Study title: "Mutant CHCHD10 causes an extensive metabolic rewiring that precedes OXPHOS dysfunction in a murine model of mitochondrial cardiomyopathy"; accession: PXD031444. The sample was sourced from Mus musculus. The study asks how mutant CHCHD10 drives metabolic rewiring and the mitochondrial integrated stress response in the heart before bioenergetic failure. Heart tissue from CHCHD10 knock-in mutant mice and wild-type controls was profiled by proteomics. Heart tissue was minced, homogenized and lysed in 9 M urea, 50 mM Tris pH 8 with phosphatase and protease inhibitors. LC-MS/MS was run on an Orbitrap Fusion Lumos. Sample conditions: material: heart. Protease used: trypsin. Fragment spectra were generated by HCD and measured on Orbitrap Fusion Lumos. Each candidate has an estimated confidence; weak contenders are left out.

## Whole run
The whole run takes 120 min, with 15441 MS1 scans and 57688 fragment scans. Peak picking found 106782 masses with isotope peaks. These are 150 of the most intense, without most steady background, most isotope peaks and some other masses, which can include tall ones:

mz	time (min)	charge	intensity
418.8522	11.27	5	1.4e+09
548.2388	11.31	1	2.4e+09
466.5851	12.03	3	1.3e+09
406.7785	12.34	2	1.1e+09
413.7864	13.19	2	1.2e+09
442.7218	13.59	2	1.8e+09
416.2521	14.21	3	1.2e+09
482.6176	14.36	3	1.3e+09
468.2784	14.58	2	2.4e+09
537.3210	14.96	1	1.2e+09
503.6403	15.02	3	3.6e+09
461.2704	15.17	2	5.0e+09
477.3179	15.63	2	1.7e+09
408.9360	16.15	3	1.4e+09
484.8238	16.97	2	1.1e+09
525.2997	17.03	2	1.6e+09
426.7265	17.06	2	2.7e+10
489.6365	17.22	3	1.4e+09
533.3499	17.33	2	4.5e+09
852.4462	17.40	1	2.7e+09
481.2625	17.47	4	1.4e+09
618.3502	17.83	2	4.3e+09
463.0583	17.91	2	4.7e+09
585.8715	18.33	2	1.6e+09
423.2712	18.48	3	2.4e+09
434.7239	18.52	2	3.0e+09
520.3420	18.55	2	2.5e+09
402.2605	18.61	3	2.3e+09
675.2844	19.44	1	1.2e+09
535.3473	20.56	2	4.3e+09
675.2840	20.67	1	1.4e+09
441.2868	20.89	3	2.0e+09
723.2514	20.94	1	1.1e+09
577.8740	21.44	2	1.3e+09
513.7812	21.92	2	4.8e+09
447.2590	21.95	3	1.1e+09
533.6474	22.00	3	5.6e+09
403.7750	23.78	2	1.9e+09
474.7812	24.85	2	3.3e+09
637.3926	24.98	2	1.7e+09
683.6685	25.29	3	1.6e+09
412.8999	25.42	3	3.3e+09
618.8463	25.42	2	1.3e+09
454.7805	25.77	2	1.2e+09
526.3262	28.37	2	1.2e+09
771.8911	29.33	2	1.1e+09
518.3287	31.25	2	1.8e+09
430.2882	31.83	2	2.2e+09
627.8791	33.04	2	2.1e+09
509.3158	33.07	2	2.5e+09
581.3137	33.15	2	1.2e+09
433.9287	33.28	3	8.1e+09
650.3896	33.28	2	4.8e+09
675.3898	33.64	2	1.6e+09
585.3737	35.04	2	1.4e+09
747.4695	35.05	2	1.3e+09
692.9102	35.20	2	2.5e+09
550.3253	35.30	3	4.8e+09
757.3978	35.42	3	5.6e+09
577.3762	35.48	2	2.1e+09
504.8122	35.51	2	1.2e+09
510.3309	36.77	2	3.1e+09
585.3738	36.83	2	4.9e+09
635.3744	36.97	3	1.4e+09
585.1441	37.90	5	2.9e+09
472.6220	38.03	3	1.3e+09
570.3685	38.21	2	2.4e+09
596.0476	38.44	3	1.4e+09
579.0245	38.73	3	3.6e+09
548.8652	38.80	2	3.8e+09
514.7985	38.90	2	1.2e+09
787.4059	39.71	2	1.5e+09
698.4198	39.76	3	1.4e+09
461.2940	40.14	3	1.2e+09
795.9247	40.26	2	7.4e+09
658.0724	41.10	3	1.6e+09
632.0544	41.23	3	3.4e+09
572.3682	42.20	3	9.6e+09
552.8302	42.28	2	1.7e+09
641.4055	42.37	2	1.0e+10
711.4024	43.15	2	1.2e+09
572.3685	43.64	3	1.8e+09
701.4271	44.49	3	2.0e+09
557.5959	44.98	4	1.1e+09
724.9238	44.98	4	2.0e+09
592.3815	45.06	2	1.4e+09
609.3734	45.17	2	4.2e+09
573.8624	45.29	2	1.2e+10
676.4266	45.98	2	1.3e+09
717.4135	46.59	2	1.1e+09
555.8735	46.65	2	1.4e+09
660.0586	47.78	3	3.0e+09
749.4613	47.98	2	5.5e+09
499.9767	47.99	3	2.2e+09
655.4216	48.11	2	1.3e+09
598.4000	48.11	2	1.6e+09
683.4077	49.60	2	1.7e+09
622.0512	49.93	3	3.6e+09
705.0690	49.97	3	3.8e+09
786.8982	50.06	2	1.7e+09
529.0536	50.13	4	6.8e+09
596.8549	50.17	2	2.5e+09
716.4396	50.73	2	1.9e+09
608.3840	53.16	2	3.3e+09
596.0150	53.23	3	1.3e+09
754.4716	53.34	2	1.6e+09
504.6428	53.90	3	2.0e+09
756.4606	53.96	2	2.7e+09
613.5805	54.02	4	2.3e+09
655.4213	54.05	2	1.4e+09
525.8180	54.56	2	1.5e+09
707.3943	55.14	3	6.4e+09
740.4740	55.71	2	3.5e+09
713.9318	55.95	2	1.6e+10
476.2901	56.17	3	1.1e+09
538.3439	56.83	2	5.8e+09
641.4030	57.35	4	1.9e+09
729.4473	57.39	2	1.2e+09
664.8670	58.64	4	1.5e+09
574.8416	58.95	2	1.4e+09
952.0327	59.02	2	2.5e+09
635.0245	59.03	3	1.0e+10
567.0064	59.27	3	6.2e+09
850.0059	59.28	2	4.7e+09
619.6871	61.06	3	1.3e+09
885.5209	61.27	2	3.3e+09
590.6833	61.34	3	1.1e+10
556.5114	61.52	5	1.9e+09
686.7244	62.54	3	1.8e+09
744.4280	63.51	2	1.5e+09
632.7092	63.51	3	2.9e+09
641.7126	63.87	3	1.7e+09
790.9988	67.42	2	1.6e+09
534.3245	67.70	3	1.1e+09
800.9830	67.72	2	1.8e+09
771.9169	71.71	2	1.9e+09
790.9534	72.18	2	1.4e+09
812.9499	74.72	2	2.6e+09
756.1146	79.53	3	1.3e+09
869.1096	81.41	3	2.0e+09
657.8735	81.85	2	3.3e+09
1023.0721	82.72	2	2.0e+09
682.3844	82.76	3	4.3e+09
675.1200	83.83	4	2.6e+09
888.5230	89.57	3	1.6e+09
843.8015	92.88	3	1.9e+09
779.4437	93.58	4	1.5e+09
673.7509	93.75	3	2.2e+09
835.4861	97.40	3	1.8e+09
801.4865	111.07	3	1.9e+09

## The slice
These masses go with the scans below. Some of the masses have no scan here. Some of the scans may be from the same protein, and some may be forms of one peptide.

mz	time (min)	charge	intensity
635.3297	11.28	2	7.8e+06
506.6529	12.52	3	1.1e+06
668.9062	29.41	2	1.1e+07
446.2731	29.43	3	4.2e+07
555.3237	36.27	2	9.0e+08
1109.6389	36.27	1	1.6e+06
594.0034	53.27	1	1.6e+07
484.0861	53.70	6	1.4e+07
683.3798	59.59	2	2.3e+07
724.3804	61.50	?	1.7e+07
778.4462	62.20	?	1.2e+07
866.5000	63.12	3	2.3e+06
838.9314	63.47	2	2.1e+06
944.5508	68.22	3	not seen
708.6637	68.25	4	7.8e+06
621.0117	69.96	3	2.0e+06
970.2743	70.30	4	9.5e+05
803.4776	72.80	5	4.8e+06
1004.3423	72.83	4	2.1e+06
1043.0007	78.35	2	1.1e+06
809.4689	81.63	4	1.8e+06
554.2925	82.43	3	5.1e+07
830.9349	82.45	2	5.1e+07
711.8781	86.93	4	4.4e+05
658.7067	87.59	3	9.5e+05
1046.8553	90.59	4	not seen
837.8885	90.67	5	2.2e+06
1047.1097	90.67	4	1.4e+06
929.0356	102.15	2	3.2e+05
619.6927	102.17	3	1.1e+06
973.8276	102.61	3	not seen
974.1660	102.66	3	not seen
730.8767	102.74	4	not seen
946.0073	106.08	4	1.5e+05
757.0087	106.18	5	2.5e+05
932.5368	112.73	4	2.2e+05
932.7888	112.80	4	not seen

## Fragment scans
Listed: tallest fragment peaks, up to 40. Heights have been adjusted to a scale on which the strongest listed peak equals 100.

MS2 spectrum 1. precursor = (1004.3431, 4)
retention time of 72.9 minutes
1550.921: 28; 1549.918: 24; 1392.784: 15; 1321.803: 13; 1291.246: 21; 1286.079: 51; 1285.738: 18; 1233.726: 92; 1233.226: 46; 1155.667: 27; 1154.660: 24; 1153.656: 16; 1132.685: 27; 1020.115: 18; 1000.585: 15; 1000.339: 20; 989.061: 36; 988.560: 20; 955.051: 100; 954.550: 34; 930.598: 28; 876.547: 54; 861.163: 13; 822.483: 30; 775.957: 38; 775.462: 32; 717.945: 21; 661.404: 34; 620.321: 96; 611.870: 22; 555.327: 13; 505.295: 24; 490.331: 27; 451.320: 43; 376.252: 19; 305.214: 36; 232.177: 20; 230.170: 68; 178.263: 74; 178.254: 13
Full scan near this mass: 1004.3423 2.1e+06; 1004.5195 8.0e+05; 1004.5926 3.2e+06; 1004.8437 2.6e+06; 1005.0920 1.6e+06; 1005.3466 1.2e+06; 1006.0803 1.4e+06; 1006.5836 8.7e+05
Best hit: (tmtpro)-AEN(deam)GK(tmtpro)LVINGK(tmtpro)PITIFQERDPTNIK(tmtpro) at M+1 0.80
From: Glyceraldehyde-3-phosphate dehydrogenase (Gapdh, P16858), if the peptide is right
Assigned peaks: 305.214 (cleaved tag) | 376.252 (b1) | 451.320 (y1) | 505.295 (b2) | 555.327 (b5++) | 611.870 (b6++) | 620.321 (b3) | 661.404 (b7++) | 717.945 (b8++) | 822.483 (y16+++) | 876.547 (y5) | 988.560 (y14++) | 989.061 (y14++ isotope) | 1233.226 (y16++) | 1233.726 (y16++ isotope) | 1321.803 (b7)

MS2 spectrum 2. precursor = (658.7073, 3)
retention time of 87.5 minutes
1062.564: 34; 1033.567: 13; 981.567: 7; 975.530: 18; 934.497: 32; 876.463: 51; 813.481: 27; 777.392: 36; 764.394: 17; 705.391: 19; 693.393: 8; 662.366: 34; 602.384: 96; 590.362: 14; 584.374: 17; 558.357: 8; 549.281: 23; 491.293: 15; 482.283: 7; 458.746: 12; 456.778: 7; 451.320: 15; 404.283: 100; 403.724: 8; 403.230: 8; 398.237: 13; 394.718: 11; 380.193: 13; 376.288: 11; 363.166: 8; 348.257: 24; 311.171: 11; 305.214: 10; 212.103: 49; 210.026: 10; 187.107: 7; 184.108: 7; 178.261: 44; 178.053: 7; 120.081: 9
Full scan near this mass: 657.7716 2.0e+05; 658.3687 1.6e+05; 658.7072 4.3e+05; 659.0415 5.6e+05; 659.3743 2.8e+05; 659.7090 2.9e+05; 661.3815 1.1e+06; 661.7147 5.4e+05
Best hit: (tmtpro)-VPTPNVSVVDLTC(cam)RL 0.99
From: Glyceraldehyde-3-phosphate dehydrogenase (Gapdh, P16858) (or a close relative)
Assigned peaks: 184.108 (internal PN-CO) | 187.107 (internal VS) | 212.103 (internal PN) | 305.214 (cleaved tag) | 311.171 (internal PNV) | 376.288 (a1) | 380.193 (y6-H2O++) | 404.283 (b1) | 549.281 (y4) | 584.374 (b3-H2O) | 602.384 (b3) | 662.366 (y5) | 777.392 (y6) | 813.481 (b5) | 876.463 (y7) | 975.530 (y8) | 981.567 (b7-H2O) | 1062.564 (y9)

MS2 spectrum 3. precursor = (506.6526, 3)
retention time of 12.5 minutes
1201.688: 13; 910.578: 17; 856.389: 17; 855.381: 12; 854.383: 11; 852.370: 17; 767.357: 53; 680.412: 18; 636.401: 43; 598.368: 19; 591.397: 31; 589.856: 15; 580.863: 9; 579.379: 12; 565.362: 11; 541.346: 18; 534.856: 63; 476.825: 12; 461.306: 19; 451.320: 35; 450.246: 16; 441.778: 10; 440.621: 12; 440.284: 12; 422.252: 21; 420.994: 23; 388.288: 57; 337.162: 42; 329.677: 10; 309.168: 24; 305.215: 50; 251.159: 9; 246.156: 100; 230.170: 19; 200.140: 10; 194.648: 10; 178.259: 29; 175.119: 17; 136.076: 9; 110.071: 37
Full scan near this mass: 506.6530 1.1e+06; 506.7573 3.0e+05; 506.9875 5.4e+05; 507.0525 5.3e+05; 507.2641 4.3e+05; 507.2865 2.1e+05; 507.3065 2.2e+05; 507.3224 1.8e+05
Best hit: AGAHLK(tmtpro)GGAK(tmtpro) 0.99
From: Glyceraldehyde-3-phosphate dehydrogenase (Gapdh, P16858)
Assigned peaks: 110.071 (Imm-H) | 305.215 (cleaved tag) | 309.168 (a4) | 337.162 (b4) | 422.252 (a5) | 440.284 (y7+++) | 440.621 (y7+++ isotope) | 441.778 (b6++) | 450.246 (b5) | 451.320 (y1) | 534.856 (y5++) | 579.379 (y3) | 591.397 (y6++) | 636.401 (y4)

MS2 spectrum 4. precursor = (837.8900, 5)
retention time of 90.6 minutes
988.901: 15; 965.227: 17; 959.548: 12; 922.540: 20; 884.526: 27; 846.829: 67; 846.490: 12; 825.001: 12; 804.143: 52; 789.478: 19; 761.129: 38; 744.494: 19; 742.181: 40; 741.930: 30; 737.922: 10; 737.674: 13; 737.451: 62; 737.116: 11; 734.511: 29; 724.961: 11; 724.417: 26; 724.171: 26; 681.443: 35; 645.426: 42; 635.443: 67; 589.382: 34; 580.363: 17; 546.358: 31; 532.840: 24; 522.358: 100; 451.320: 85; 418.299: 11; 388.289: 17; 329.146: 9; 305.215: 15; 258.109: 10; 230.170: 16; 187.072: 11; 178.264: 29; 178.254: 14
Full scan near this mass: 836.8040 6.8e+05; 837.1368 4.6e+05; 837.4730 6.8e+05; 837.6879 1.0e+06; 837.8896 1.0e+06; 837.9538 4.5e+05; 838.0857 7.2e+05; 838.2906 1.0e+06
Best hit: (tmtpro)-K(tmtpro)QAQILASEAEK(tmtpro)AEQINQAAGEASAVLAK(tmtpro) at M+1 0.95
From: Stomatin-like protein 2, mitochondrial (Stoml2, Q99JB2)
Assigned peaks: 187.072 (internal GE) | 258.109 (internal EQ) | 305.215 (cleaved tag) | 329.146 (internal AEQ) | 451.320 (y1) | 522.358 (y2) | 532.840 (b4++) | 589.382 (b5++) | 635.443 (y3) | 681.443 (b7++) | 724.961 (b8++) | 734.511 (y4) | 737.451 (b12+++) | 761.129 (b13+++) | 789.478 (b9++) | 804.143 (b14+++) | 825.001 (b10++) | 846.829 (b15+++) | 884.526 (b16+++) | 922.540 (b17+++) | 965.227 (b18+++) | 988.901 (b19+++)

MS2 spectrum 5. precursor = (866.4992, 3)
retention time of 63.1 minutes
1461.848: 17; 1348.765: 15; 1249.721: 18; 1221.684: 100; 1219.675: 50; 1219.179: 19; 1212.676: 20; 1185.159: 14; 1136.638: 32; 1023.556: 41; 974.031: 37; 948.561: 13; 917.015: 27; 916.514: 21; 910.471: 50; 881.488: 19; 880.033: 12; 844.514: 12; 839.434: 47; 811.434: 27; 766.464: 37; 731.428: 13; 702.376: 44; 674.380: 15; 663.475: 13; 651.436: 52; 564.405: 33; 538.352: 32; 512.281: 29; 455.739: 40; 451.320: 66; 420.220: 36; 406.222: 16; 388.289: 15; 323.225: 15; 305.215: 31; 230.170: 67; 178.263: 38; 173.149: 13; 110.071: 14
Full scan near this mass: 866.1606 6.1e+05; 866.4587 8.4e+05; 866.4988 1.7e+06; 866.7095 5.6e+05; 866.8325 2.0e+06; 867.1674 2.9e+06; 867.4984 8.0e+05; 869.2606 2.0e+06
Best hit: unassigned

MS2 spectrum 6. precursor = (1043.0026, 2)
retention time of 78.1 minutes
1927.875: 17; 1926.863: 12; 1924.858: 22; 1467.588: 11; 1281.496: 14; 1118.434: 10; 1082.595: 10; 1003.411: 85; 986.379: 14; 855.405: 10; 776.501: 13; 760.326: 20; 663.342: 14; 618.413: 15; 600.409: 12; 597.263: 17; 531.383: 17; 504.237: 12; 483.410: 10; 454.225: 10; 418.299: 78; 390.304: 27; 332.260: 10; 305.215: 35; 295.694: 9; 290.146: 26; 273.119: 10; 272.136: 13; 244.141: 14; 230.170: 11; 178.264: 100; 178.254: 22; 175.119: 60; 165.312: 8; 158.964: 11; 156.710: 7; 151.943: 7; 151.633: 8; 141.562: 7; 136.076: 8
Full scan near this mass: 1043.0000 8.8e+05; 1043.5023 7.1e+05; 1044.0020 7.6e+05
Best hit: (tmtpro)-LISWYDNEYGYSN(deam)R 0.99
From: Glyceraldehyde-3-phosphate dehydrogenase (Gapdh, P16858)
Assigned peaks: 136.076 (Imm-Y) | 175.119 (y1) | 272.136 (y2-H2O) | 273.119 (y2-NH3) | 290.146 (y2) | 305.215 (cleaved tag) | 390.304 (a1) | 418.299 (b1) | 531.383 (b2) | 597.263 (y5) | 600.409 (b3-H2O) | 618.413 (b3) | 760.326 (y6) | 986.379 (y8-NH3) | 1003.411 (y8) | 1118.434 (y9) | 1281.496 (y10) | 1467.588 (y11)

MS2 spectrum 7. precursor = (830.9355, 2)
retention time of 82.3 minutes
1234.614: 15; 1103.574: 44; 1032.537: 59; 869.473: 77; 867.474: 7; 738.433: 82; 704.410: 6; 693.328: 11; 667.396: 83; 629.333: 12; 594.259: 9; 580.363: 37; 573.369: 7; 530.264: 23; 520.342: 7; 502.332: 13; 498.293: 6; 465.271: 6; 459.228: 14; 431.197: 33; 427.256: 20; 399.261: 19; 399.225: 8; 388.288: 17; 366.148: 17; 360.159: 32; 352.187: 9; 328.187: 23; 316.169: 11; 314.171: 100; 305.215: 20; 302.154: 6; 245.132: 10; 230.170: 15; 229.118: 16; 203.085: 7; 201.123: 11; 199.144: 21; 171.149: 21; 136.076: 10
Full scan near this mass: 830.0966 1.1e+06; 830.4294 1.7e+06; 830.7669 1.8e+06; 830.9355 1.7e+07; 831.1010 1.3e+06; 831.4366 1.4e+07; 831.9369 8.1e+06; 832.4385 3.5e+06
Best hit: VVDLMAYMASK(tmtpro)E 0.99
From: Glyceraldehyde-3-phosphate dehydrogenase (Gapdh, P16858)
Assigned peaks: 136.076 (Imm-Y) | 171.149 (a2) | 199.144 (b2) | 201.123 (internal DL-CO) | 203.085 (internal MA) | 229.118 (internal DL) | 245.132 (internal LM) | 305.215 (cleaved tag) | 314.171 (b3) | 316.169 (internal LMA) | 328.187 (internal VDL) | 360.159 (internal DLM) | 366.148 (internal MAY) | 399.261 (a4) | 427.256 (b4) | 431.197 (internal DLMA) | 459.228 (internal VDLM) | 502.332 (internal SK(tmtpro)-H2O) | 520.342 (internal SK(tmtpro)) | 580.363 (y2) | 629.333 (b6) | 667.396 (y3) | 738.433 (y4) | 869.473 (y5) | 1032.537 (y6) | 1103.574 (y7) | 1234.614 (y8)

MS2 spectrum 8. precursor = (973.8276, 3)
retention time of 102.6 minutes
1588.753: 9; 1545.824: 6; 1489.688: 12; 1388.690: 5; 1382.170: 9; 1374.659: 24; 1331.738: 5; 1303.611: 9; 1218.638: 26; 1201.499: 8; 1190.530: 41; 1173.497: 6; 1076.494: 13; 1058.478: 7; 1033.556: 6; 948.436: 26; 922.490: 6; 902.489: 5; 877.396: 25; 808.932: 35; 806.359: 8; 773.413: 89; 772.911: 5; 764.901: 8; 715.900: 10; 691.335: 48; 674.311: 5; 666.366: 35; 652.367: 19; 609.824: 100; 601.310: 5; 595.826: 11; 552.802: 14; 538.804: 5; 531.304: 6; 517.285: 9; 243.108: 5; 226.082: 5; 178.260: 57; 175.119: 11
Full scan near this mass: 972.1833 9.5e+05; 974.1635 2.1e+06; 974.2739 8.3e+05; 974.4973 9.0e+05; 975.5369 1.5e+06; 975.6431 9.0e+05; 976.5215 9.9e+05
Best hit: (tmtpro)-ERESLNANIVDAINQAADC(cam)WGIR 0.99
From: Stomatin-like protein 2, mitochondrial (Stoml2, Q99JB2)
Assigned peaks: 175.119 (y1) | 243.108 (internal NQ) | 517.285 (b6++) | 531.304 (y4) | 552.802 (b7++) | 601.310 (b8-NH3++) | 609.824 (b8++) | 666.366 (b9++) | 674.311 (y5-NH3) | 691.335 (y5) | 715.900 (b10++) | 764.901 (b11-NH3++) | 773.413 (b11++) | 806.359 (y6) | 808.932 (b12++) | 877.396 (y7) | 902.489 (b5-NH3) | 922.490 (b14++) | 948.436 (y8) | 1033.556 (b6) | 1058.478 (y9-H2O) | 1076.494 (y9) | 1190.530 (y10) | 1218.638 (b8) | 1303.611 (y11) | 1374.659 (y12) | 1489.688 (y13) | 1545.824 (b11) | 1588.753 (y14)

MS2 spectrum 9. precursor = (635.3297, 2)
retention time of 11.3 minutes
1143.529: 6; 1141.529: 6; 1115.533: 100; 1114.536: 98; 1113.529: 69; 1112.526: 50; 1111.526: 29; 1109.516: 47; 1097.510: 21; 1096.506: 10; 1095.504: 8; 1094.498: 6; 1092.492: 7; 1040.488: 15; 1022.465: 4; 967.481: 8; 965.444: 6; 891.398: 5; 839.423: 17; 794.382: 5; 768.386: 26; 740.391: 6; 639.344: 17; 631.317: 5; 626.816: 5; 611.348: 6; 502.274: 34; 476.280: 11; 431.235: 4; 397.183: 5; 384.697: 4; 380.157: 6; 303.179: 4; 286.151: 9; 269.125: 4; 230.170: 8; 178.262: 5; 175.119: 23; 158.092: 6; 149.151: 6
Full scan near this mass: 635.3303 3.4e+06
Best hit: (tmtpro)-GNYEAQQR 0.99
From: Serum amyloid A-4 protein (Saa4, P31532)
Assigned peaks: 158.092 (y1-NH3) | 175.119 (y1) | 286.151 (y2-NH3) | 303.179 (y2) | 431.235 (y3) | 476.280 (b2) | 502.274 (y4) | 611.348 (a3) | 626.816 (precursor-NH3++) | 631.317 (y5) | 639.344 (b3) | 740.391 (a4) | 768.386 (b4) | 794.382 (y6) | 839.423 (b5) | 891.398 (y7-NH3) | 967.481 (b6)

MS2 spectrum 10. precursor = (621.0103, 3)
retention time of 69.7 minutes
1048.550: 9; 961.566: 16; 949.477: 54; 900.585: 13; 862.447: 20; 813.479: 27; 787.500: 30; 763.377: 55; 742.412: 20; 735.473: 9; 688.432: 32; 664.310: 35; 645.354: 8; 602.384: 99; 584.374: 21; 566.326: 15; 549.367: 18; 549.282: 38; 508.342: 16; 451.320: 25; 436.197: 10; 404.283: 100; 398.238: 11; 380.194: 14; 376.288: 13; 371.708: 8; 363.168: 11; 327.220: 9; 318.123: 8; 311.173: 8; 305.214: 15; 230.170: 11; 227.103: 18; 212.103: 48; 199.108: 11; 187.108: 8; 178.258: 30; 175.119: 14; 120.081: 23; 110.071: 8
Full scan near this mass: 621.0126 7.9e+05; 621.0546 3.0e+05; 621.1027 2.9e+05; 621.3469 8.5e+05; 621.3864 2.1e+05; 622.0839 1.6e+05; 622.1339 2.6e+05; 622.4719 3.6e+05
Relative to scan 2, this peptide measures about 113.09 Da lighter. The peaks in common include scan 2's b1, b3 and b5. Moved by the same mass: scan 2's y4 to 436.197 (y3 here), y5 to 549.282 (y4 here), y6 to 664.310 (y5 here), y7 to 763.377 (y6 here), y8 to 862.447 (y7 here).
Best hit: (tmtpro)-VPTPNVSVVDLTC(cam)R 0.99
From: Glyceraldehyde-3-phosphate dehydrogenase (Gapdh, P16858) (or a close relative)
Assigned peaks: 175.119 (y1) | 187.108 (internal VS) | 199.108 (internal PT) | 212.103 (internal PN) | 305.214 (cleaved tag) | 311.173 (internal PNV) | 318.123 (y2-NH3) | 376.288 (a1) | 404.283 (b1) | 436.197 (y3) | 549.282 (y4) | 584.374 (b3-H2O) | 602.384 (b3) | 664.310 (y5) | 763.377 (y6) | 813.479 (b5) | 862.447 (y7) | 949.477 (y8) | 1048.550 (y9)

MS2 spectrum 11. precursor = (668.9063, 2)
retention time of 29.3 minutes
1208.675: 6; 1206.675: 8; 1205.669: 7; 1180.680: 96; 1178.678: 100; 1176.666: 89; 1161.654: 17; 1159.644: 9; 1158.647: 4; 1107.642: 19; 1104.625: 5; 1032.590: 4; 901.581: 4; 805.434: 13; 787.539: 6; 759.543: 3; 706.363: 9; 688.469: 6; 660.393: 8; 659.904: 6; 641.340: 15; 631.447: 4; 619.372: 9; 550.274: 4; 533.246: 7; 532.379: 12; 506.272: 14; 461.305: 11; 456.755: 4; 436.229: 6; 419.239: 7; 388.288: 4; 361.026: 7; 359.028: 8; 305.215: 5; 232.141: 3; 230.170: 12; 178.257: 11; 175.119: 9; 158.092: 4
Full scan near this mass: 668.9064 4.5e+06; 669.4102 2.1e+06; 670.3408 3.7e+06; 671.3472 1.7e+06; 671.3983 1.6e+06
Best hit: VK(tmtpro)VGVNGFGR 0.99
From: Glyceraldehyde-3-phosphate dehydrogenase (Gapdh, P16858)
Assigned peaks: 158.092 (y1-NH3) | 175.119 (y1) | 232.141 (y2) | 305.215 (cleaved tag) | 436.229 (y4) | 532.379 (b2) | 533.246 (y5-NH3) | 550.274 (y5) | 619.372 (y9++) | 631.447 (b3) | 659.904 (precursor-H2O++) | 660.393 (precursor-NH3++) | 688.469 (b4) | 706.363 (y7) | 759.543 (a5) | 787.539 (b5) | 805.434 (y8) | 901.581 (b6)

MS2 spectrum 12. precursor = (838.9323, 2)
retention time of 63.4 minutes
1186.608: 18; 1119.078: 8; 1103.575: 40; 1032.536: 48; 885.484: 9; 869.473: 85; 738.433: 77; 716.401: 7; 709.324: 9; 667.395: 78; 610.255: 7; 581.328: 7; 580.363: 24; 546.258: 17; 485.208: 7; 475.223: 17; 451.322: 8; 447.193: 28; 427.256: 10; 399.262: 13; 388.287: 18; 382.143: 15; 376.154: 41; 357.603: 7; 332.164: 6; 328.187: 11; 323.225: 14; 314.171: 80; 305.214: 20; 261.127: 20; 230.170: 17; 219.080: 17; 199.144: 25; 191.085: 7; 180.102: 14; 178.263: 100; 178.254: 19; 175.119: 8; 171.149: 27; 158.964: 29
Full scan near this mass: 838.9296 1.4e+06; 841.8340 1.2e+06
Compared with scan 7, this peptide measures about 15.99 Da heavier. Shared peaks include that scan's b3, b4, y2, y3, y4, y5, y6 and y7.
Best hit: VVDLM(ox)AYMASK(tmtpro)E 0.99
From: Glyceraldehyde-3-phosphate dehydrogenase (Gapdh, P16858)
Assigned peaks: 171.149 (a2) | 191.085 (internal M(ox)A-CO) | 199.144 (b2) | 219.080 (internal M(ox)A) | 261.127 (internal LM(ox)) | 305.214 (cleaved tag) | 314.171 (b3) | 328.187 (internal VDL) | 332.164 (internal LM(ox)A) | 376.154 (internal DLM(ox)) | 382.143 (internal M(ox)AY) | 399.262 (a4) | 427.256 (b4) | 447.193 (internal DLM(ox)A) | 475.223 (internal VDLM(ox)) | 580.363 (y2) | 581.328 (b6-CH4SO) | 667.395 (y3) | 738.433 (y4) | 869.473 (y5) | 1032.536 (y6) | 1103.575 (y7) | 1186.608 (y8-CH4SO)

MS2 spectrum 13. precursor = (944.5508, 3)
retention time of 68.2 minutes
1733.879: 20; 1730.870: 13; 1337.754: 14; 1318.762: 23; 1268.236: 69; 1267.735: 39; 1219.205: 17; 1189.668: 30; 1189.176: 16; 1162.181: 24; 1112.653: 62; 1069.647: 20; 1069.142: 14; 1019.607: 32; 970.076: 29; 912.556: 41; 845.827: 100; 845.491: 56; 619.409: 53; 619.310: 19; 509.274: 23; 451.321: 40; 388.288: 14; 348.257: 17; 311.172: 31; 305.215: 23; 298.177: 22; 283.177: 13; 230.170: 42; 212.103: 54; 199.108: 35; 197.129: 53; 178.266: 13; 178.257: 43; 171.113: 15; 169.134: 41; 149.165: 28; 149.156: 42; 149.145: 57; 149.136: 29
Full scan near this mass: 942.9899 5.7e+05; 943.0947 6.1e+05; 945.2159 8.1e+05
Best hit: VPTPNVSVVDLTC(cam)RLEK(tmtpro)PAK(tmtpro) 0.99
From: Glyceraldehyde-3-phosphate dehydrogenase (Gapdh, P16858)
Assigned peaks: 169.134 (a2) | 197.129 (b2) | 298.177 (b3) | 305.215 (cleaved tag) | 311.172 (internal PNV) | 451.321 (y1) | 509.274 (b5) | 619.409 (y3) | 845.491 (y17+++) | 845.827 (y17+++ isotope) | 912.556 (y10++) | 970.076 (y11++) | 1019.607 (y12++) | 1069.142 (y13++) | 1069.647 (y13++ isotope) | 1112.653 (y14++) | 1162.181 (y15++) | 1219.205 (y16++) | 1267.735 (y17++) | 1268.236 (y17++ isotope)

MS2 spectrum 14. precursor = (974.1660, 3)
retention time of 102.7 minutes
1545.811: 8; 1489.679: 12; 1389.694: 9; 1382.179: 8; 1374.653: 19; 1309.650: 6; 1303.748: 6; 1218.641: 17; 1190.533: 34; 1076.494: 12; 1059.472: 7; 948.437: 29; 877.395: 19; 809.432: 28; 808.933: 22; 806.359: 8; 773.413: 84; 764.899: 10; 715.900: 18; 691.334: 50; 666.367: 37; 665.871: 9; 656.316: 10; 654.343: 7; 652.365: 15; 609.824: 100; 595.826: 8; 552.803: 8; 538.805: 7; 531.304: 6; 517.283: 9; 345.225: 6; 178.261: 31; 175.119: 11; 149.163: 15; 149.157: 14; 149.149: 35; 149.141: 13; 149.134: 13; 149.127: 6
Best hit: (tmtpro)-ERESLNANIVDAINQAADC(cam)WGIR at M+1 0.99
From: Stomatin-like protein 2, mitochondrial (Stoml2, Q99JB2)
Assigned peaks: 175.119 (y1) | 345.225 (y3) | 517.283 (b6++) | 531.304 (y4) | 552.803 (b7++) | 609.824 (b8++) | 666.367 (b9++) | 691.334 (y5) | 715.900 (b10++) | 764.899 (b11-NH3++) | 773.413 (b11++) | 806.359 (y6) | 808.933 (b12++) | 809.432 (b12++ isotope) | 877.395 (y7) | 948.437 (y8) | 1059.472 (y9-NH3) | 1076.494 (y9) | 1190.533 (y10) | 1218.641 (b8) | 1374.653 (y12) | 1489.679 (y13) | 1545.811 (b11)

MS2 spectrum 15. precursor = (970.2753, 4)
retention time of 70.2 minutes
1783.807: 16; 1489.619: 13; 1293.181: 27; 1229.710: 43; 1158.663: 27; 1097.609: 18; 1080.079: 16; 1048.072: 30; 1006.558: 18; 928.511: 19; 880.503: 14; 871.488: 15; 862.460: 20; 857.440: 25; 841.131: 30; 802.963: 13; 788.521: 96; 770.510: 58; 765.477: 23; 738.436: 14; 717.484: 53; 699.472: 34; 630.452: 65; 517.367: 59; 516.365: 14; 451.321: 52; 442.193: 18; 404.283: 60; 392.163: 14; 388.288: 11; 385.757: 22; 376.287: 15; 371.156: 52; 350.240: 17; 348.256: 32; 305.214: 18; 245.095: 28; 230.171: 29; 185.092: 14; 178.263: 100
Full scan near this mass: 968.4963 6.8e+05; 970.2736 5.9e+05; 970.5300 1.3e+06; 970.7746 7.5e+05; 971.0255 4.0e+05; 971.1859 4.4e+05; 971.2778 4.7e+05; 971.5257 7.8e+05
Best hit: (tmtpro)-VIISAPSADAPM(ox)FVM(ox)GVNHEK(tmtpro)YDNSLK(tmtpro) 0.99
From: Glyceraldehyde-3-phosphate dehydrogenase (Gapdh, P16858)
Assigned peaks: 185.092 (internal PS) | 245.095 (internal PM(ox)) | 305.214 (cleaved tag) | 371.156 (internal PSAD) | 376.287 (a1) | 392.163 (internal PM(ox)F) | 404.283 (b1) | 442.193 (internal PSADA) | 451.321 (y1) | 517.367 (b2) | 630.452 (b3) | 699.472 (b4-H2O) | 717.484 (b4) | 738.436 (y7++) | 765.477 (y4) | 770.510 (b5-H2O) | 788.521 (b5) | 802.963 (y8++) | 871.488 (y9++) | 880.503 (y5) | 928.511 (y10++) | 1006.558 (y12++) | 1048.072 (y13-CH4SO++) | 1080.079 (y13++) | 1158.663 (b9) | 1229.710 (b10)

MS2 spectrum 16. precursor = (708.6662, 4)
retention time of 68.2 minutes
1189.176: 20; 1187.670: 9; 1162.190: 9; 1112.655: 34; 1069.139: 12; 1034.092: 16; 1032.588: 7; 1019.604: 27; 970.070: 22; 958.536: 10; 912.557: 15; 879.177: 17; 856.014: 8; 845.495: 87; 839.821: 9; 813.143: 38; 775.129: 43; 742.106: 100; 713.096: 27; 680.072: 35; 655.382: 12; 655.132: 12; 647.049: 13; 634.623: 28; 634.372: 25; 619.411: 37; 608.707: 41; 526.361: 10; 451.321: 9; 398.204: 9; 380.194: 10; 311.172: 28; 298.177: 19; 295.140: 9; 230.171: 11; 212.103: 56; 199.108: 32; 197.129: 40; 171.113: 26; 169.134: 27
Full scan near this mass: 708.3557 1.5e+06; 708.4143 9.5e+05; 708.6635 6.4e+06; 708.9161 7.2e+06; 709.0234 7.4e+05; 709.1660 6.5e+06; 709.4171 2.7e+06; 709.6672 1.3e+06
The same neutral mass as scan 13, in a different charge state and at about the same time. Shared peaks include that scan's y3, y10++, y11++, y12++, y13++, y14++, y15++ and y17+++.
Best hit: VPTPNVSVVDLTC(cam)RLEK(tmtpro)PAK(tmtpro) 0.99
From: Glyceraldehyde-3-phosphate dehydrogenase (Gapdh, P16858)
Assigned peaks: 169.134 (a2) | 171.113 (internal PT-CO) | 197.129 (b2) | 199.108 (internal PT) | 212.103 (internal PN) | 298.177 (b3) | 311.172 (internal PNV) | 398.204 (internal PNVS) | 451.321 (y1) | 526.361 (y4++) | 608.707 (y10+++) | 619.411 (y3) | 634.372 (y17++++) | 634.623 (y17++++ isotope) | 647.049 (y11+++) | 680.072 (y12+++) | 713.096 (y13+++) | 742.106 (y14+++) | 775.129 (y15+++) | 813.143 (y16+++) | 845.495 (y17+++) | 856.014 (y9++) | 879.177 (y18+++) | 912.557 (y10++) | 970.070 (y11++) | 1019.604 (y12++) | 1069.139 (y13++) | 1112.655 (y14++) | 1162.190 (y15++)

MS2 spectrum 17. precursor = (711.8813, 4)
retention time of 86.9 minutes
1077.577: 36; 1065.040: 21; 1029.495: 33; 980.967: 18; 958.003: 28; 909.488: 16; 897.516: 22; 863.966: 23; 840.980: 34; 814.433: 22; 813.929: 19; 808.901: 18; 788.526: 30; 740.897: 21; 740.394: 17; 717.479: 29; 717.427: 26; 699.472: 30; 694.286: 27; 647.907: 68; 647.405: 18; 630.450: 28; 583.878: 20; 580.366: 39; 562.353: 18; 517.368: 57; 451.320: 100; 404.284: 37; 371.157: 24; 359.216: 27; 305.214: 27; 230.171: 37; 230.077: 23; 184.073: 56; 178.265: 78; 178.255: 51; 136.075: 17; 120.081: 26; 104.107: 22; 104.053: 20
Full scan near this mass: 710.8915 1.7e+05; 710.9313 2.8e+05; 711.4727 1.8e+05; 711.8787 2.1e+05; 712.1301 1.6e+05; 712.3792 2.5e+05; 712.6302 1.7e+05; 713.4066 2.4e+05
Best hit: (tmtpro)-VIISAPSADAPM(ox)FVM(ox)GVNQEK(tmtpro) 0.90
From: a variant or close relative of Glyceraldehyde-3-phosphate dehydrogenase (Gapdh, P16858)
Assigned peaks: 104.053 (Imm-M) | 120.081 (Imm-F) | 305.214 (cleaved tag) | 371.157 (internal PSAD) | 404.284 (b1) | 451.320 (y1) | 517.368 (b2) | 562.353 (y2-H2O) | 580.366 (y2) | 630.450 (b3) | 699.472 (b4-H2O) | 717.479 (b4) | 788.526 (b5)

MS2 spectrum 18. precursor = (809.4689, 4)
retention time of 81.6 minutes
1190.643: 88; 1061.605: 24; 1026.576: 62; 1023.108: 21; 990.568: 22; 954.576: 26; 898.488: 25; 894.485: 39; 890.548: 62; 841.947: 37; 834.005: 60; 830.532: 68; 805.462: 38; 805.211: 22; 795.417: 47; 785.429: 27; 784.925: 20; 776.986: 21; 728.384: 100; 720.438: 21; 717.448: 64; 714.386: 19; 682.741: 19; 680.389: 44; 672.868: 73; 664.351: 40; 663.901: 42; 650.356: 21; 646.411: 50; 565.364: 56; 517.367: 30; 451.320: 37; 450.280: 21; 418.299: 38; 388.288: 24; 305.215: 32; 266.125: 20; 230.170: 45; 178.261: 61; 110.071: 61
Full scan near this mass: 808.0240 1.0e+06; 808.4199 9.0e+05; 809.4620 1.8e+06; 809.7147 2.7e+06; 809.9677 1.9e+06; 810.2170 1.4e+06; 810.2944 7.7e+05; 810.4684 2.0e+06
Best hit: (tmtpro)-LVEALC(cam)AEHQINLIK(tmtpro)VDDNK(tmtpro) 0.99
From: Small ribosomal subunit protein eS12 (Rps12, P63323)
Assigned peaks: 110.071 (Imm-H) | 266.125 (internal HQ) | 305.215 (cleaved tag) | 418.299 (b1) | 451.320 (y1) | 517.367 (b2) | 565.364 (y2) | 646.411 (b3) | 663.901 (y6++) | 664.351 (b9++) | 680.389 (y3) | 717.448 (b4) | 720.438 (y7++) | 728.384 (b10++) | 776.986 (y8++) | 784.925 (b11++) | 785.429 (b11++ isotope) | 795.417 (y4) | 805.211 (precursor-NH3++++) | 805.462 (precursor-NH3++++ isotope) | 830.532 (b5) | 834.005 (y9++) | 841.947 (b12++) | 890.548 (y10++) | 894.485 (y5) | 898.488 (b13++) | 954.576 (y11++) | 990.568 (b6) | 1023.108 (y12++) | 1061.605 (b7) | 1190.643 (b8)

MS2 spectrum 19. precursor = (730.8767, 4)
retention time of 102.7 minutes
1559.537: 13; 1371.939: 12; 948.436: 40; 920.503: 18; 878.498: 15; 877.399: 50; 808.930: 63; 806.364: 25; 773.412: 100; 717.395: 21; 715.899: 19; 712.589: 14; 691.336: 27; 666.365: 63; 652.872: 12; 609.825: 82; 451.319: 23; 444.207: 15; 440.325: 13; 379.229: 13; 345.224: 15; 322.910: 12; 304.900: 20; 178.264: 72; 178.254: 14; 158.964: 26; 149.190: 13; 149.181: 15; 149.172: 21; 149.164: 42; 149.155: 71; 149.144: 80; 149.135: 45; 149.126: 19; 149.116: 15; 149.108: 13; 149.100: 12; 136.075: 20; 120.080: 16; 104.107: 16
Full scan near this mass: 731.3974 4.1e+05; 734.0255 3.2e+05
Best hit: (tmtpro)-ERESLNANIVDAINQAADC(cam)WGIR at M+1 0.90
From: Stomatin-like protein 2, mitochondrial (Stoml2, Q99JB2)
Assigned peaks: 345.224 (y3) | 444.207 (internal ESLN) | 609.825 (b8++) | 666.365 (b9++) | 691.336 (y5) | 715.899 (b10++) | 773.412 (b11++) | 806.364 (y6) | 808.930 (b12++) | 877.399 (y7) | 948.436 (y8)

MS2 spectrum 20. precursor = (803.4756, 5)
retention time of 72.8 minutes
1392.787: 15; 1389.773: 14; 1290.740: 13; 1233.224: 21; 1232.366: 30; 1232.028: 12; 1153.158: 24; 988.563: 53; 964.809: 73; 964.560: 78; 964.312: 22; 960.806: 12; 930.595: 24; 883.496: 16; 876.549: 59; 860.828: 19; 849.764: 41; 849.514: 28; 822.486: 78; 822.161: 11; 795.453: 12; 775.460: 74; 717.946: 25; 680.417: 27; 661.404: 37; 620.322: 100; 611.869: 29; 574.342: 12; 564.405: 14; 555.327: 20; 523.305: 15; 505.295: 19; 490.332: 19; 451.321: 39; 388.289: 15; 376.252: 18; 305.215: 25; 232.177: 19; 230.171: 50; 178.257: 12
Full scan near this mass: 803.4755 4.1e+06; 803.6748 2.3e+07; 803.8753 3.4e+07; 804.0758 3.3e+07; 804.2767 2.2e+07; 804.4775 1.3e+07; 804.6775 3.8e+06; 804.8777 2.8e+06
Best hit: (tmtpro)-AEN(deam)GK(tmtpro)LVINGK(tmtpro)PITIFQERDPTNIK(tmtpro) 0.99
From: Glyceraldehyde-3-phosphate dehydrogenase (Gapdh, P16858)
Assigned peaks: 305.215 (cleaved tag) | 376.252 (b1) | 451.321 (y1) | 490.332 (internal GK(tmtpro)) | 505.295 (b2) | 555.327 (b5++) | 564.405 (y2) | 574.342 (y7++) | 611.869 (b6++) | 620.322 (b3) | 661.404 (b7++) | 717.946 (b8++) | 822.486 (y16+++) | 876.549 (y5) | 883.496 (y12++) | 988.563 (y14++) | 1233.224 (y16++)

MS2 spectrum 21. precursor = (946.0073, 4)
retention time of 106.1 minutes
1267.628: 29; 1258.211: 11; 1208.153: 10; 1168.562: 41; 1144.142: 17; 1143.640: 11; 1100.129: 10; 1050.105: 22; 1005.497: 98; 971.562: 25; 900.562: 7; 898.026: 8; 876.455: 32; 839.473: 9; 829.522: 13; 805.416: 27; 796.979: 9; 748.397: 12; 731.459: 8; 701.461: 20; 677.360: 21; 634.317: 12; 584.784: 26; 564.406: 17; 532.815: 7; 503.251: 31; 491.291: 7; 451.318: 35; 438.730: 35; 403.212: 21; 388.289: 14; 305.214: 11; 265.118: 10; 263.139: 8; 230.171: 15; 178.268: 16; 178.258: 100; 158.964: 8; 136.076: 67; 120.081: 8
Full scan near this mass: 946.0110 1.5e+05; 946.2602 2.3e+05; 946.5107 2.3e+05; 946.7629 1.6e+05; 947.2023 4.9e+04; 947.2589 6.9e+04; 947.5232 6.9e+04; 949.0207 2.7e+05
Best hit: (tmtpro)-WGEAGAEYVVESTGVFTTMEK(tmtpro)AGAHLK(tmtpro) 0.99
From: Glyceraldehyde-3-phosphate dehydrogenase (Gapdh, P16858)
Assigned peaks: 120.081 (Imm-F) | 136.076 (Imm-Y) | 263.139 (internal YV) | 305.214 (cleaved tag) | 451.318 (y1) | 491.291 (b1) | 564.406 (y2) | 677.360 (b3) | 701.461 (y3) | 731.459 (y8++) | 748.397 (b4) | 796.979 (y9++) | 805.416 (b5) | 829.522 (y5) | 876.455 (b6) | 898.026 (y11++) | 900.562 (y6) | 971.562 (y12++) | 1005.497 (b7) | 1100.129 (y15++) | 1143.640 (y16++) | 1144.142 (y16++ isotope) | 1168.562 (b8) | 1208.153 (y17++) | 1267.628 (b9)

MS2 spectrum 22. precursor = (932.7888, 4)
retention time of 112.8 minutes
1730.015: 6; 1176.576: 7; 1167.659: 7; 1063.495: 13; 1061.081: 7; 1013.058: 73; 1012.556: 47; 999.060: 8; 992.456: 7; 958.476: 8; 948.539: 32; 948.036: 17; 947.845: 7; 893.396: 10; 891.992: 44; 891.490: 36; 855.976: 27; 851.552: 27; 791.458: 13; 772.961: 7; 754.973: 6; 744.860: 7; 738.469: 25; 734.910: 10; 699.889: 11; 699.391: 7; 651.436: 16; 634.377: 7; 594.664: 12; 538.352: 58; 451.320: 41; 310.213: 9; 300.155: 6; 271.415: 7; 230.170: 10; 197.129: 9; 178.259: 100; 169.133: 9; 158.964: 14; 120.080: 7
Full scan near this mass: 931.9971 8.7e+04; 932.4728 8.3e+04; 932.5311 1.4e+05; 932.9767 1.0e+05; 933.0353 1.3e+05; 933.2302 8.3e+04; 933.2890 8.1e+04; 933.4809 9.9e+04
Best hit: (tmtpro)-LTDK(tmtpro)SEDALEALEPVLTSQNILSISK(tmtpro) at M+1 0.95
From: Neuroblastoma amplified sequence (Nbas, E9Q411)
Assigned peaks: 169.133 (internal PV-CO) | 197.129 (internal PV) | 300.155 (internal DAL) | 310.213 (internal PVL) | 451.320 (y1) | 538.352 (y2) | 634.377 (b3) | 651.436 (y3) | 699.391 (b7++) | 699.889 (b7++ isotope) | 734.910 (b8++) | 738.469 (y4) | 791.458 (b9++) | 851.552 (y5) | 855.976 (b10++) | 891.490 (b11++) | 891.992 (b11++ isotope) | 948.036 (b12++) | 948.539 (b12++ isotope) | 1012.556 (b13++) | 1013.058 (b13++ isotope) | 1061.081 (b14++)

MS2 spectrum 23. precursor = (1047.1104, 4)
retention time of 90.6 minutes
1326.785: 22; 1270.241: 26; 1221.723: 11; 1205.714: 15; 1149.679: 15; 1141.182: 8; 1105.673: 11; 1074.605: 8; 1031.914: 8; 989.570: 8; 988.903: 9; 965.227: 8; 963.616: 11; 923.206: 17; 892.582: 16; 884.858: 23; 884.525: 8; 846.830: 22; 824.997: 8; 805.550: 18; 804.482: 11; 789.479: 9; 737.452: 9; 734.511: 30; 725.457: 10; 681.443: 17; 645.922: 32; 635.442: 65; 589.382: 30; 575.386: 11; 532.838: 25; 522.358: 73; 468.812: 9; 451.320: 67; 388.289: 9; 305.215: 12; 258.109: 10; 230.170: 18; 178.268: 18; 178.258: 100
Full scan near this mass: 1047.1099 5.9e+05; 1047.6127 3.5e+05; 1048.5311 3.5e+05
Best hit: (tmtpro)-K(tmtpro)QAQILASEAEK(tmtpro)AEQINQAAGEASAVLAK(tmtpro) at M+1 0.90 or (tmtpro)-K(tmtpro)QAQILASEAEK(tmtpro)AEQ(deam)INQAAGEASAVLAK(tmtpro) 0.05
From: Stomatin-like protein 2, mitochondrial (Stoml2, Q99JB2)
Assigned peaks, assuming the first: 258.109 (internal EQ) | 305.215 (cleaved tag) | 451.320 (y1) | 468.812 (b3++) | 522.358 (y2) | 532.838 (b4++) | 589.382 (b5++) | 635.442 (y3) | 645.922 (b6++) | 681.443 (b7++) | 734.511 (y4) | 737.452 (b12+++) | 789.479 (b9++) | 805.550 (y5) | 824.997 (b10++) | 846.830 (b15+++) | 884.525 (b16+++) | 884.858 (b16+++ isotope) | 892.582 (y6) | 963.616 (y7) | 965.227 (b18+++) | 988.903 (b19+++) | 1074.605 (b22+++) | 1105.673 (b12++) | 1141.182 (b13++) | 1149.679 (y9) | 1205.714 (b14++)

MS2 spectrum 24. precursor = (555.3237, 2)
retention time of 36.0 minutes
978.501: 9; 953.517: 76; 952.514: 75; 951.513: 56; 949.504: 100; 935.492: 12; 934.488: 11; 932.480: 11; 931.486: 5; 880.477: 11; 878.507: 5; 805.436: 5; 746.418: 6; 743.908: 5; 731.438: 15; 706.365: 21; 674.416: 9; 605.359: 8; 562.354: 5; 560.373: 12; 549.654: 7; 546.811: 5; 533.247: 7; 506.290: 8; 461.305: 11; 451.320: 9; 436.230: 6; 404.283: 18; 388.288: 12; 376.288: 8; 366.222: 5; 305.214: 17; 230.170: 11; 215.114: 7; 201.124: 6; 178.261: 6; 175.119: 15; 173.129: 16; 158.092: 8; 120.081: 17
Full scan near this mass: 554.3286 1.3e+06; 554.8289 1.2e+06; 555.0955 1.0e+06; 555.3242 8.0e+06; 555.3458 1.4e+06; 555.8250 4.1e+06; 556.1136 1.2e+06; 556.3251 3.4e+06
Relative to scan 11, the neutral mass is about 227.17 Da lighter. Shared peaks include scan 11's y1, y4 and y7. Moved by the same mass: scan 11's b3 to 404.283 (b1 here), b4 to 461.305 (b2 here), b5 to 560.373 (b3 here), b6 to 674.416 (b4 here).
Best hit: (tmtpro)-VGVNGFGR 0.99
From: Glyceraldehyde-3-phosphate dehydrogenase (Gapdh, P16858)
Assigned peaks: 120.081 (Imm-F) | 158.092 (y1-NH3) | 175.119 (y1) | 215.114 (y2-NH3) | 305.214 (cleaved tag) | 376.288 (a1) | 404.283 (b1) | 436.230 (y4) | 461.305 (b2) | 533.247 (y5-NH3) | 546.811 (precursor-NH3++) | 560.373 (b3) | 674.416 (b4) | 706.365 (y7) | 731.438 (b5) | 878.507 (b6)

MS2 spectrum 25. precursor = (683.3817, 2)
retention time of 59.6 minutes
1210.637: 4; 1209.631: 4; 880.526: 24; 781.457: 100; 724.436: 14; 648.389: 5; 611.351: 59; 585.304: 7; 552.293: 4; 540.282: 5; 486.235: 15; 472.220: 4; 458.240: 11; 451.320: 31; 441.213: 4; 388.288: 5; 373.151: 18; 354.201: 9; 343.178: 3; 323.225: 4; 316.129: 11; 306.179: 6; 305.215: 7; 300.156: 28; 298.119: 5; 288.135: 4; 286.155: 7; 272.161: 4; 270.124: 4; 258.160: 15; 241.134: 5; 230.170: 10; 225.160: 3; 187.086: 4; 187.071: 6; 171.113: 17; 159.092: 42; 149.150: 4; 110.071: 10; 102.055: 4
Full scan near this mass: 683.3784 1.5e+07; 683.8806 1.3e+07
Best hit: LGEWVGLC(cam)K(tmtpro) 0.99
From: Small ribosomal subunit protein eS12 (Rps12, P63323)
Assigned peaks: 102.055 (Imm-E) | 159.092 (Imm-W) | 171.113 (b2) | 187.071 (internal GE) | 258.160 (internal WV-CO) | 272.161 (a3) | 286.155 (internal WV) | 288.135 (internal EW-CO) | 298.119 (internal EW-H2O) | 300.156 (b3) | 305.215 (cleaved tag) | 316.129 (internal EW) | 343.178 (internal WVG) | 373.151 (internal GEW) | 451.320 (y1) | 458.240 (a4) | 472.220 (internal GEWV) | 486.235 (b4) | 585.304 (b5) | 611.351 (y2) | 724.436 (y3) | 781.457 (y4) | 880.526 (y5)

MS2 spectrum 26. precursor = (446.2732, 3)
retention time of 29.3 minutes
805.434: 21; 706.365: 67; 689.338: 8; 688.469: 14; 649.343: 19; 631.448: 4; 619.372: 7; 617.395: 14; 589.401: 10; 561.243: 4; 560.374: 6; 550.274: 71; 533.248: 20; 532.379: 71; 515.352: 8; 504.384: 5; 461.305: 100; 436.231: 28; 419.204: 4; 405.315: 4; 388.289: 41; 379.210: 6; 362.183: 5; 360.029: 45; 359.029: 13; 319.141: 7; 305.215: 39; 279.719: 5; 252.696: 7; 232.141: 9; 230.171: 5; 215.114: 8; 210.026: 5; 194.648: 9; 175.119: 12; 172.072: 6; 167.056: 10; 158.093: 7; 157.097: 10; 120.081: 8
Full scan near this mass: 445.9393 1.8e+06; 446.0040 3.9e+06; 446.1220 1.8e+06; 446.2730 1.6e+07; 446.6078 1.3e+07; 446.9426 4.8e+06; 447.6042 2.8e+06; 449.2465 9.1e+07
Same neutral mass as scan 11, at another charge and at about the same time. Recurring here: that scan's b4, y1, y2, y4, y5, y7, y8 and y9++.
Best hit: VK(tmtpro)VGVNGFGR 0.99
From: Glyceraldehyde-3-phosphate dehydrogenase (Gapdh, P16858)
Assigned peaks: 120.081 (Imm-F) | 157.097 (internal VG) | 158.093 (y1-NH3) | 172.072 (internal NG) | 175.119 (y1) | 215.114 (y2-NH3) | 232.141 (y2) | 305.215 (cleaved tag) | 319.141 (internal NGF) | 362.183 (y3-NH3) | 379.210 (y3) | 419.204 (y4-NH3) | 436.231 (y4) | 504.384 (a2) | 515.352 (b2-NH3) | 532.379 (b2) | 533.248 (y5-NH3) | 550.274 (y5) | 589.401 (internal K(tmtpro)VG) | 619.372 (y9++) | 631.448 (b3) | 649.343 (y6) | 688.469 (b4) | 689.338 (y7-NH3) | 706.365 (y7) | 805.434 (y8)

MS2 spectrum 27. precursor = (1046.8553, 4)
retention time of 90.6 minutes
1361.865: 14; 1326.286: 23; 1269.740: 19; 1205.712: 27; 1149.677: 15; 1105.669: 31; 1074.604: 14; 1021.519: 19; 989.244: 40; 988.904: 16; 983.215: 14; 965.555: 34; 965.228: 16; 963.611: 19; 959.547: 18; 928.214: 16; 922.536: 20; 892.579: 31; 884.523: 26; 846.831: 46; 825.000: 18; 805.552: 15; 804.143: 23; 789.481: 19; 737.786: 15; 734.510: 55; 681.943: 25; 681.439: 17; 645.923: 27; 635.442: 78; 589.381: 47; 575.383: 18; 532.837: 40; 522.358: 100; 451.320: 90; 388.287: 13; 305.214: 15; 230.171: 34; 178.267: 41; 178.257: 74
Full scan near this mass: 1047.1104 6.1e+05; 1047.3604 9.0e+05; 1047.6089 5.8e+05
Best hit: (tmtpro)-K(tmtpro)QAQILASEAEK(tmtpro)AEQINQAAGEASAVLAK(tmtpro) 0.99
From: Stomatin-like protein 2, mitochondrial (Stoml2, Q99JB2)
Assigned peaks: 305.214 (cleaved tag) | 451.320 (y1) | 522.358 (y2) | 532.837 (b4++) | 589.381 (b5++) | 635.442 (y3) | 645.923 (b6++) | 681.439 (b7++) | 681.943 (b7++ isotope) | 734.510 (y4) | 789.481 (b9++) | 804.143 (b14+++) | 805.552 (y5) | 825.000 (b10++) | 846.831 (b15+++) | 884.523 (b16+++) | 892.579 (y6) | 922.536 (b17+++) | 963.611 (y7) | 965.228 (b18+++) | 965.555 (b18+++ isotope) | 988.904 (b19+++) | 989.244 (b19+++ isotope) | 1074.604 (b22+++) | 1105.669 (b12++) | 1149.677 (y9) | 1205.712 (b14++) | 1269.740 (b15++) | 1326.286 (b16++) | 1361.865 (b7)

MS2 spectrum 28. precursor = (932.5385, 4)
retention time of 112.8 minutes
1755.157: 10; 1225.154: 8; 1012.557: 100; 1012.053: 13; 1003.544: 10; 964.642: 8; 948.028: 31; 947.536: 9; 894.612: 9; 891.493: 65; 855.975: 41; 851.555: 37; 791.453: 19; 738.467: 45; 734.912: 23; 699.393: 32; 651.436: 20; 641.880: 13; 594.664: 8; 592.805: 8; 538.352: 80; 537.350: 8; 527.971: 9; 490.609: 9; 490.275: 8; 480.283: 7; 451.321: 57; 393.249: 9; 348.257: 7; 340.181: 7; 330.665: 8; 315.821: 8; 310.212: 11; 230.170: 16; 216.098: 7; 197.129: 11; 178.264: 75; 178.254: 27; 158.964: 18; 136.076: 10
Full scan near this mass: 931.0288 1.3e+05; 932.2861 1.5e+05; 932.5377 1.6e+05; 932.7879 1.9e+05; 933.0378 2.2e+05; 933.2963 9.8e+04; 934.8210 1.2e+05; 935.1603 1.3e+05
Best hit: (tmtpro)-LTDK(tmtpro)SEDALEALEPVLTSQNILSISK(tmtpro) 0.99
From: Neuroblastoma amplified sequence (Nbas, E9Q411)
Assigned peaks: 197.129 (internal PV) | 216.098 (internal SQ) | 310.212 (internal PVL) | 451.321 (y1) | 538.352 (y2) | 641.880 (b6++) | 651.436 (y3) | 699.393 (b7++) | 734.912 (b8++) | 738.467 (y4) | 791.453 (b9++) | 851.555 (y5) | 855.975 (b10++) | 891.493 (b11++) | 948.028 (b12++) | 964.642 (y6) | 1003.544 (b13-H2O++) | 1012.557 (b13++)

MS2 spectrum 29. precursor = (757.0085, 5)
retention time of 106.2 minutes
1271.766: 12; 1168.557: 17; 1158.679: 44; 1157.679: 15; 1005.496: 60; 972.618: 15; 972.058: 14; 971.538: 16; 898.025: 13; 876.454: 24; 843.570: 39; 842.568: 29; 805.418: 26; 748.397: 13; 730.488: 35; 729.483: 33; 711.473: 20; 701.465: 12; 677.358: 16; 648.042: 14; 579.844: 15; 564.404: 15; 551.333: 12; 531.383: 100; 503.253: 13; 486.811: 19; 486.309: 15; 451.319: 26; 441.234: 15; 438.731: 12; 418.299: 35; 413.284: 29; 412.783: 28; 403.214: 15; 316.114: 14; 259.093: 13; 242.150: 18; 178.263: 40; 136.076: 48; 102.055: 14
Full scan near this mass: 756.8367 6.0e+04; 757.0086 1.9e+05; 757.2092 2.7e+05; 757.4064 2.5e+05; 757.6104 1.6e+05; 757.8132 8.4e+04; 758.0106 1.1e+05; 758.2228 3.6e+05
Same neutral mass as scan 21, at another charge and at about the same time. Recurring here: that scan's b5, b6, b7, b8, y1, y2, y3 and y11++.
Best hit: (tmtpro)-WGEAGAEYVVESTGVFTTMEK(tmtpro)AGAHLK(tmtpro) 0.90
From: Glyceraldehyde-3-phosphate dehydrogenase (Gapdh, P16858)
Assigned peaks: 102.055 (Imm-E) | 136.076 (Imm-Y) | 451.319 (y1) | 564.404 (y2) | 648.042 (y12+++) | 677.358 (b3) | 701.465 (y3) | 748.397 (b4) | 805.418 (b5) | 876.454 (b6) | 898.025 (y11++) | 1005.496 (b7) | 1168.557 (b8)

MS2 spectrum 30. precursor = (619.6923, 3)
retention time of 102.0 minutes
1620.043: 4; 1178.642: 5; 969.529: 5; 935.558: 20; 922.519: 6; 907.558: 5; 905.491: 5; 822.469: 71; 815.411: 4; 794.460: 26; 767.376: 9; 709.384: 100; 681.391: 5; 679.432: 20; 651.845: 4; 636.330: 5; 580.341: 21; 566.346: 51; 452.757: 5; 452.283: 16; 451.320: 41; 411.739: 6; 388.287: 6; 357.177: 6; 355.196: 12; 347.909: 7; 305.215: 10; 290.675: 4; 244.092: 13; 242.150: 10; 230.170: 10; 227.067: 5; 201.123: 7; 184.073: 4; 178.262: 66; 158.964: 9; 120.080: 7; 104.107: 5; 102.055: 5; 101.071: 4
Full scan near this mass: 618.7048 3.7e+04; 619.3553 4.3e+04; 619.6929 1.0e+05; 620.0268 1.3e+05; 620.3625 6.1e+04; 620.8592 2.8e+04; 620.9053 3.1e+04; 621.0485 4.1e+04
Best hit: (tmtpro)-FQELLQDLDK(tmtpro) 0.99
From: Large ribosomal subunit protein mL64 (Gadd45gip1, Q9CR59)
Assigned peaks: 101.071 (Imm-Q) | 102.055 (Imm-E) | 120.080 (Imm-F) | 242.150 (internal LQ) | 244.092 (internal QD) | 305.215 (cleaved tag) | 357.177 (internal LQD) | 451.320 (y1) | 452.283 (b1) | 452.757 (y5-H2O++) | 566.346 (y2) | 580.341 (b2) | 679.432 (y3) | 681.391 (a3) | 709.384 (b3) | 794.460 (y4) | 822.469 (b4) | 905.491 (y5-NH3) | 907.558 (a5) | 922.519 (y5) | 935.558 (b5) | 1178.642 (b7)

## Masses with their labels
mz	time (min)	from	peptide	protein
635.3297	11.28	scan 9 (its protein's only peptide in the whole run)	(tmtpro)-GNYEAQQR	Saa4 (rests on one peptide)
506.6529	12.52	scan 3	AGAHLK(tmtpro)GGAK(tmtpro)	Gapdh
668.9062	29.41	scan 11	VK(tmtpro)VGVNGFGR	Gapdh
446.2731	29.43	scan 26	VK(tmtpro)VGVNGFGR	Gapdh
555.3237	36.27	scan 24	(tmtpro)-VGVNGFGR	Gapdh
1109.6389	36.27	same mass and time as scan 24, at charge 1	(tmtpro)-VGVNGFGR	Gapdh
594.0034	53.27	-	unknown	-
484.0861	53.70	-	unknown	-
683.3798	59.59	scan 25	LGEWVGLC(cam)K(tmtpro)	Rps12
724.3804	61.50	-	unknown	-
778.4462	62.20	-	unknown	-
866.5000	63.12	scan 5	unknown	-
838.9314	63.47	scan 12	VVDLM(ox)AYMASK(tmtpro)E	Gapdh
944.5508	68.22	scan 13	VPTPNVSVVDLTC(cam)RLEK(tmtpro)PAK(tmtpro)	Gapdh
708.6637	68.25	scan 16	VPTPNVSVVDLTC(cam)RLEK(tmtpro)PAK(tmtpro)	Gapdh
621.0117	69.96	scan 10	(tmtpro)-VPTPNVSVVDLTC(cam)R	Gapdh (or a close relative)
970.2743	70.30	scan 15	(tmtpro)-VIISAPSADAPM(ox)FVM(ox)GVNHEK(tmtpro)YDNSLK(tmtpro)	Gapdh
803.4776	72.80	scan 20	(tmtpro)-AEN(deam)GK(tmtpro)LVINGK(tmtpro)PITIFQERDPTNIK(tmtpro)	Gapdh
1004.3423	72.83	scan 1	(tmtpro)-AEN(deam)GK(tmtpro)LVINGK(tmtpro)PITIFQERDPTNIK(tmtpro) at M+1 (uncertain)	Gapdh, if the peptide is right
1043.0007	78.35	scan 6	(tmtpro)-LISWYDNEYGYSN(deam)R	Gapdh
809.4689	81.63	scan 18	(tmtpro)-LVEALC(cam)AEHQINLIK(tmtpro)VDDNK(tmtpro)	Rps12
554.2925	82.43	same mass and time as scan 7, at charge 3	VVDLMAYMASK(tmtpro)E	Gapdh
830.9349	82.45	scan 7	VVDLMAYMASK(tmtpro)E	Gapdh
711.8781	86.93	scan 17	(tmtpro)-VIISAPSADAPM(ox)FVM(ox)GVNQEK(tmtpro)	a variant or close relative of Gapdh
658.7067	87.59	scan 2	(tmtpro)-VPTPNVSVVDLTC(cam)RL	Gapdh (or a close relative)
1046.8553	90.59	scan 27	(tmtpro)-K(tmtpro)QAQILASEAEK(tmtpro)AEQINQAAGEASAVLAK(tmtpro)	Stoml2
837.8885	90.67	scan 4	(tmtpro)-K(tmtpro)QAQILASEAEK(tmtpro)AEQINQAAGEASAVLAK(tmtpro) at M+1	Stoml2
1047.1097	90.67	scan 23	(tmtpro)-K(tmtpro)QAQILASEAEK(tmtpro)AEQINQAAGEASAVLAK(tmtpro) at M+1	Stoml2
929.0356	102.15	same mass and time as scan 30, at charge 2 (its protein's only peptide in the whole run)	(tmtpro)-FQELLQDLDK(tmtpro)	Gadd45gip1 (rests on one peptide)
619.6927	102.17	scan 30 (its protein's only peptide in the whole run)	(tmtpro)-FQELLQDLDK(tmtpro)	Gadd45gip1 (rests on one peptide)
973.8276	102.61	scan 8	(tmtpro)-ERESLNANIVDAINQAADC(cam)WGIR	Stoml2
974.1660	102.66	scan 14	(tmtpro)-ERESLNANIVDAINQAADC(cam)WGIR at M+1	Stoml2
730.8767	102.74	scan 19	(tmtpro)-ERESLNANIVDAINQAADC(cam)WGIR at M+1	Stoml2
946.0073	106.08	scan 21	(tmtpro)-WGEAGAEYVVESTGVFTTMEK(tmtpro)AGAHLK(tmtpro)	Gapdh
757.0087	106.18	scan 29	(tmtpro)-WGEAGAEYVVESTGVFTTMEK(tmtpro)AGAHLK(tmtpro)	Gapdh
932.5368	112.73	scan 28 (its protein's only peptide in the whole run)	(tmtpro)-LTDK(tmtpro)SEDALEALEPVLTSQNILSISK(tmtpro)	Nbas (rests on one peptide)
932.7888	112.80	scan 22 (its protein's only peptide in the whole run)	(tmtpro)-LTDK(tmtpro)SEDALEALEPVLTSQNILSISK(tmtpro) at M+1	Nbas (rests on one peptide)

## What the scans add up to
- Scans 2, 3, 6, 7, 10, 11, 12, 13, 15, 16, 17, 20, 21, 24, 26 and 29: 12 peptides of Glyceraldehyde-3-phosphate dehydrogenase (Gapdh, P16858) or of its close relatives. Scan 1 may belong here too.
- Scans 4, 8, 14, 19, 23 and 27: 2 peptides of Stomatin-like protein 2, mitochondrial (Stoml2, Q99JB2). These scans cover residues 149-171 and 222-250 of its 353 residues.
- Scans 18 and 25: 2 peptides of Small ribosomal subunit protein eS12 (Rps12, P63323). These scans cover residues 64-83 and 85-93 of its 132 residues.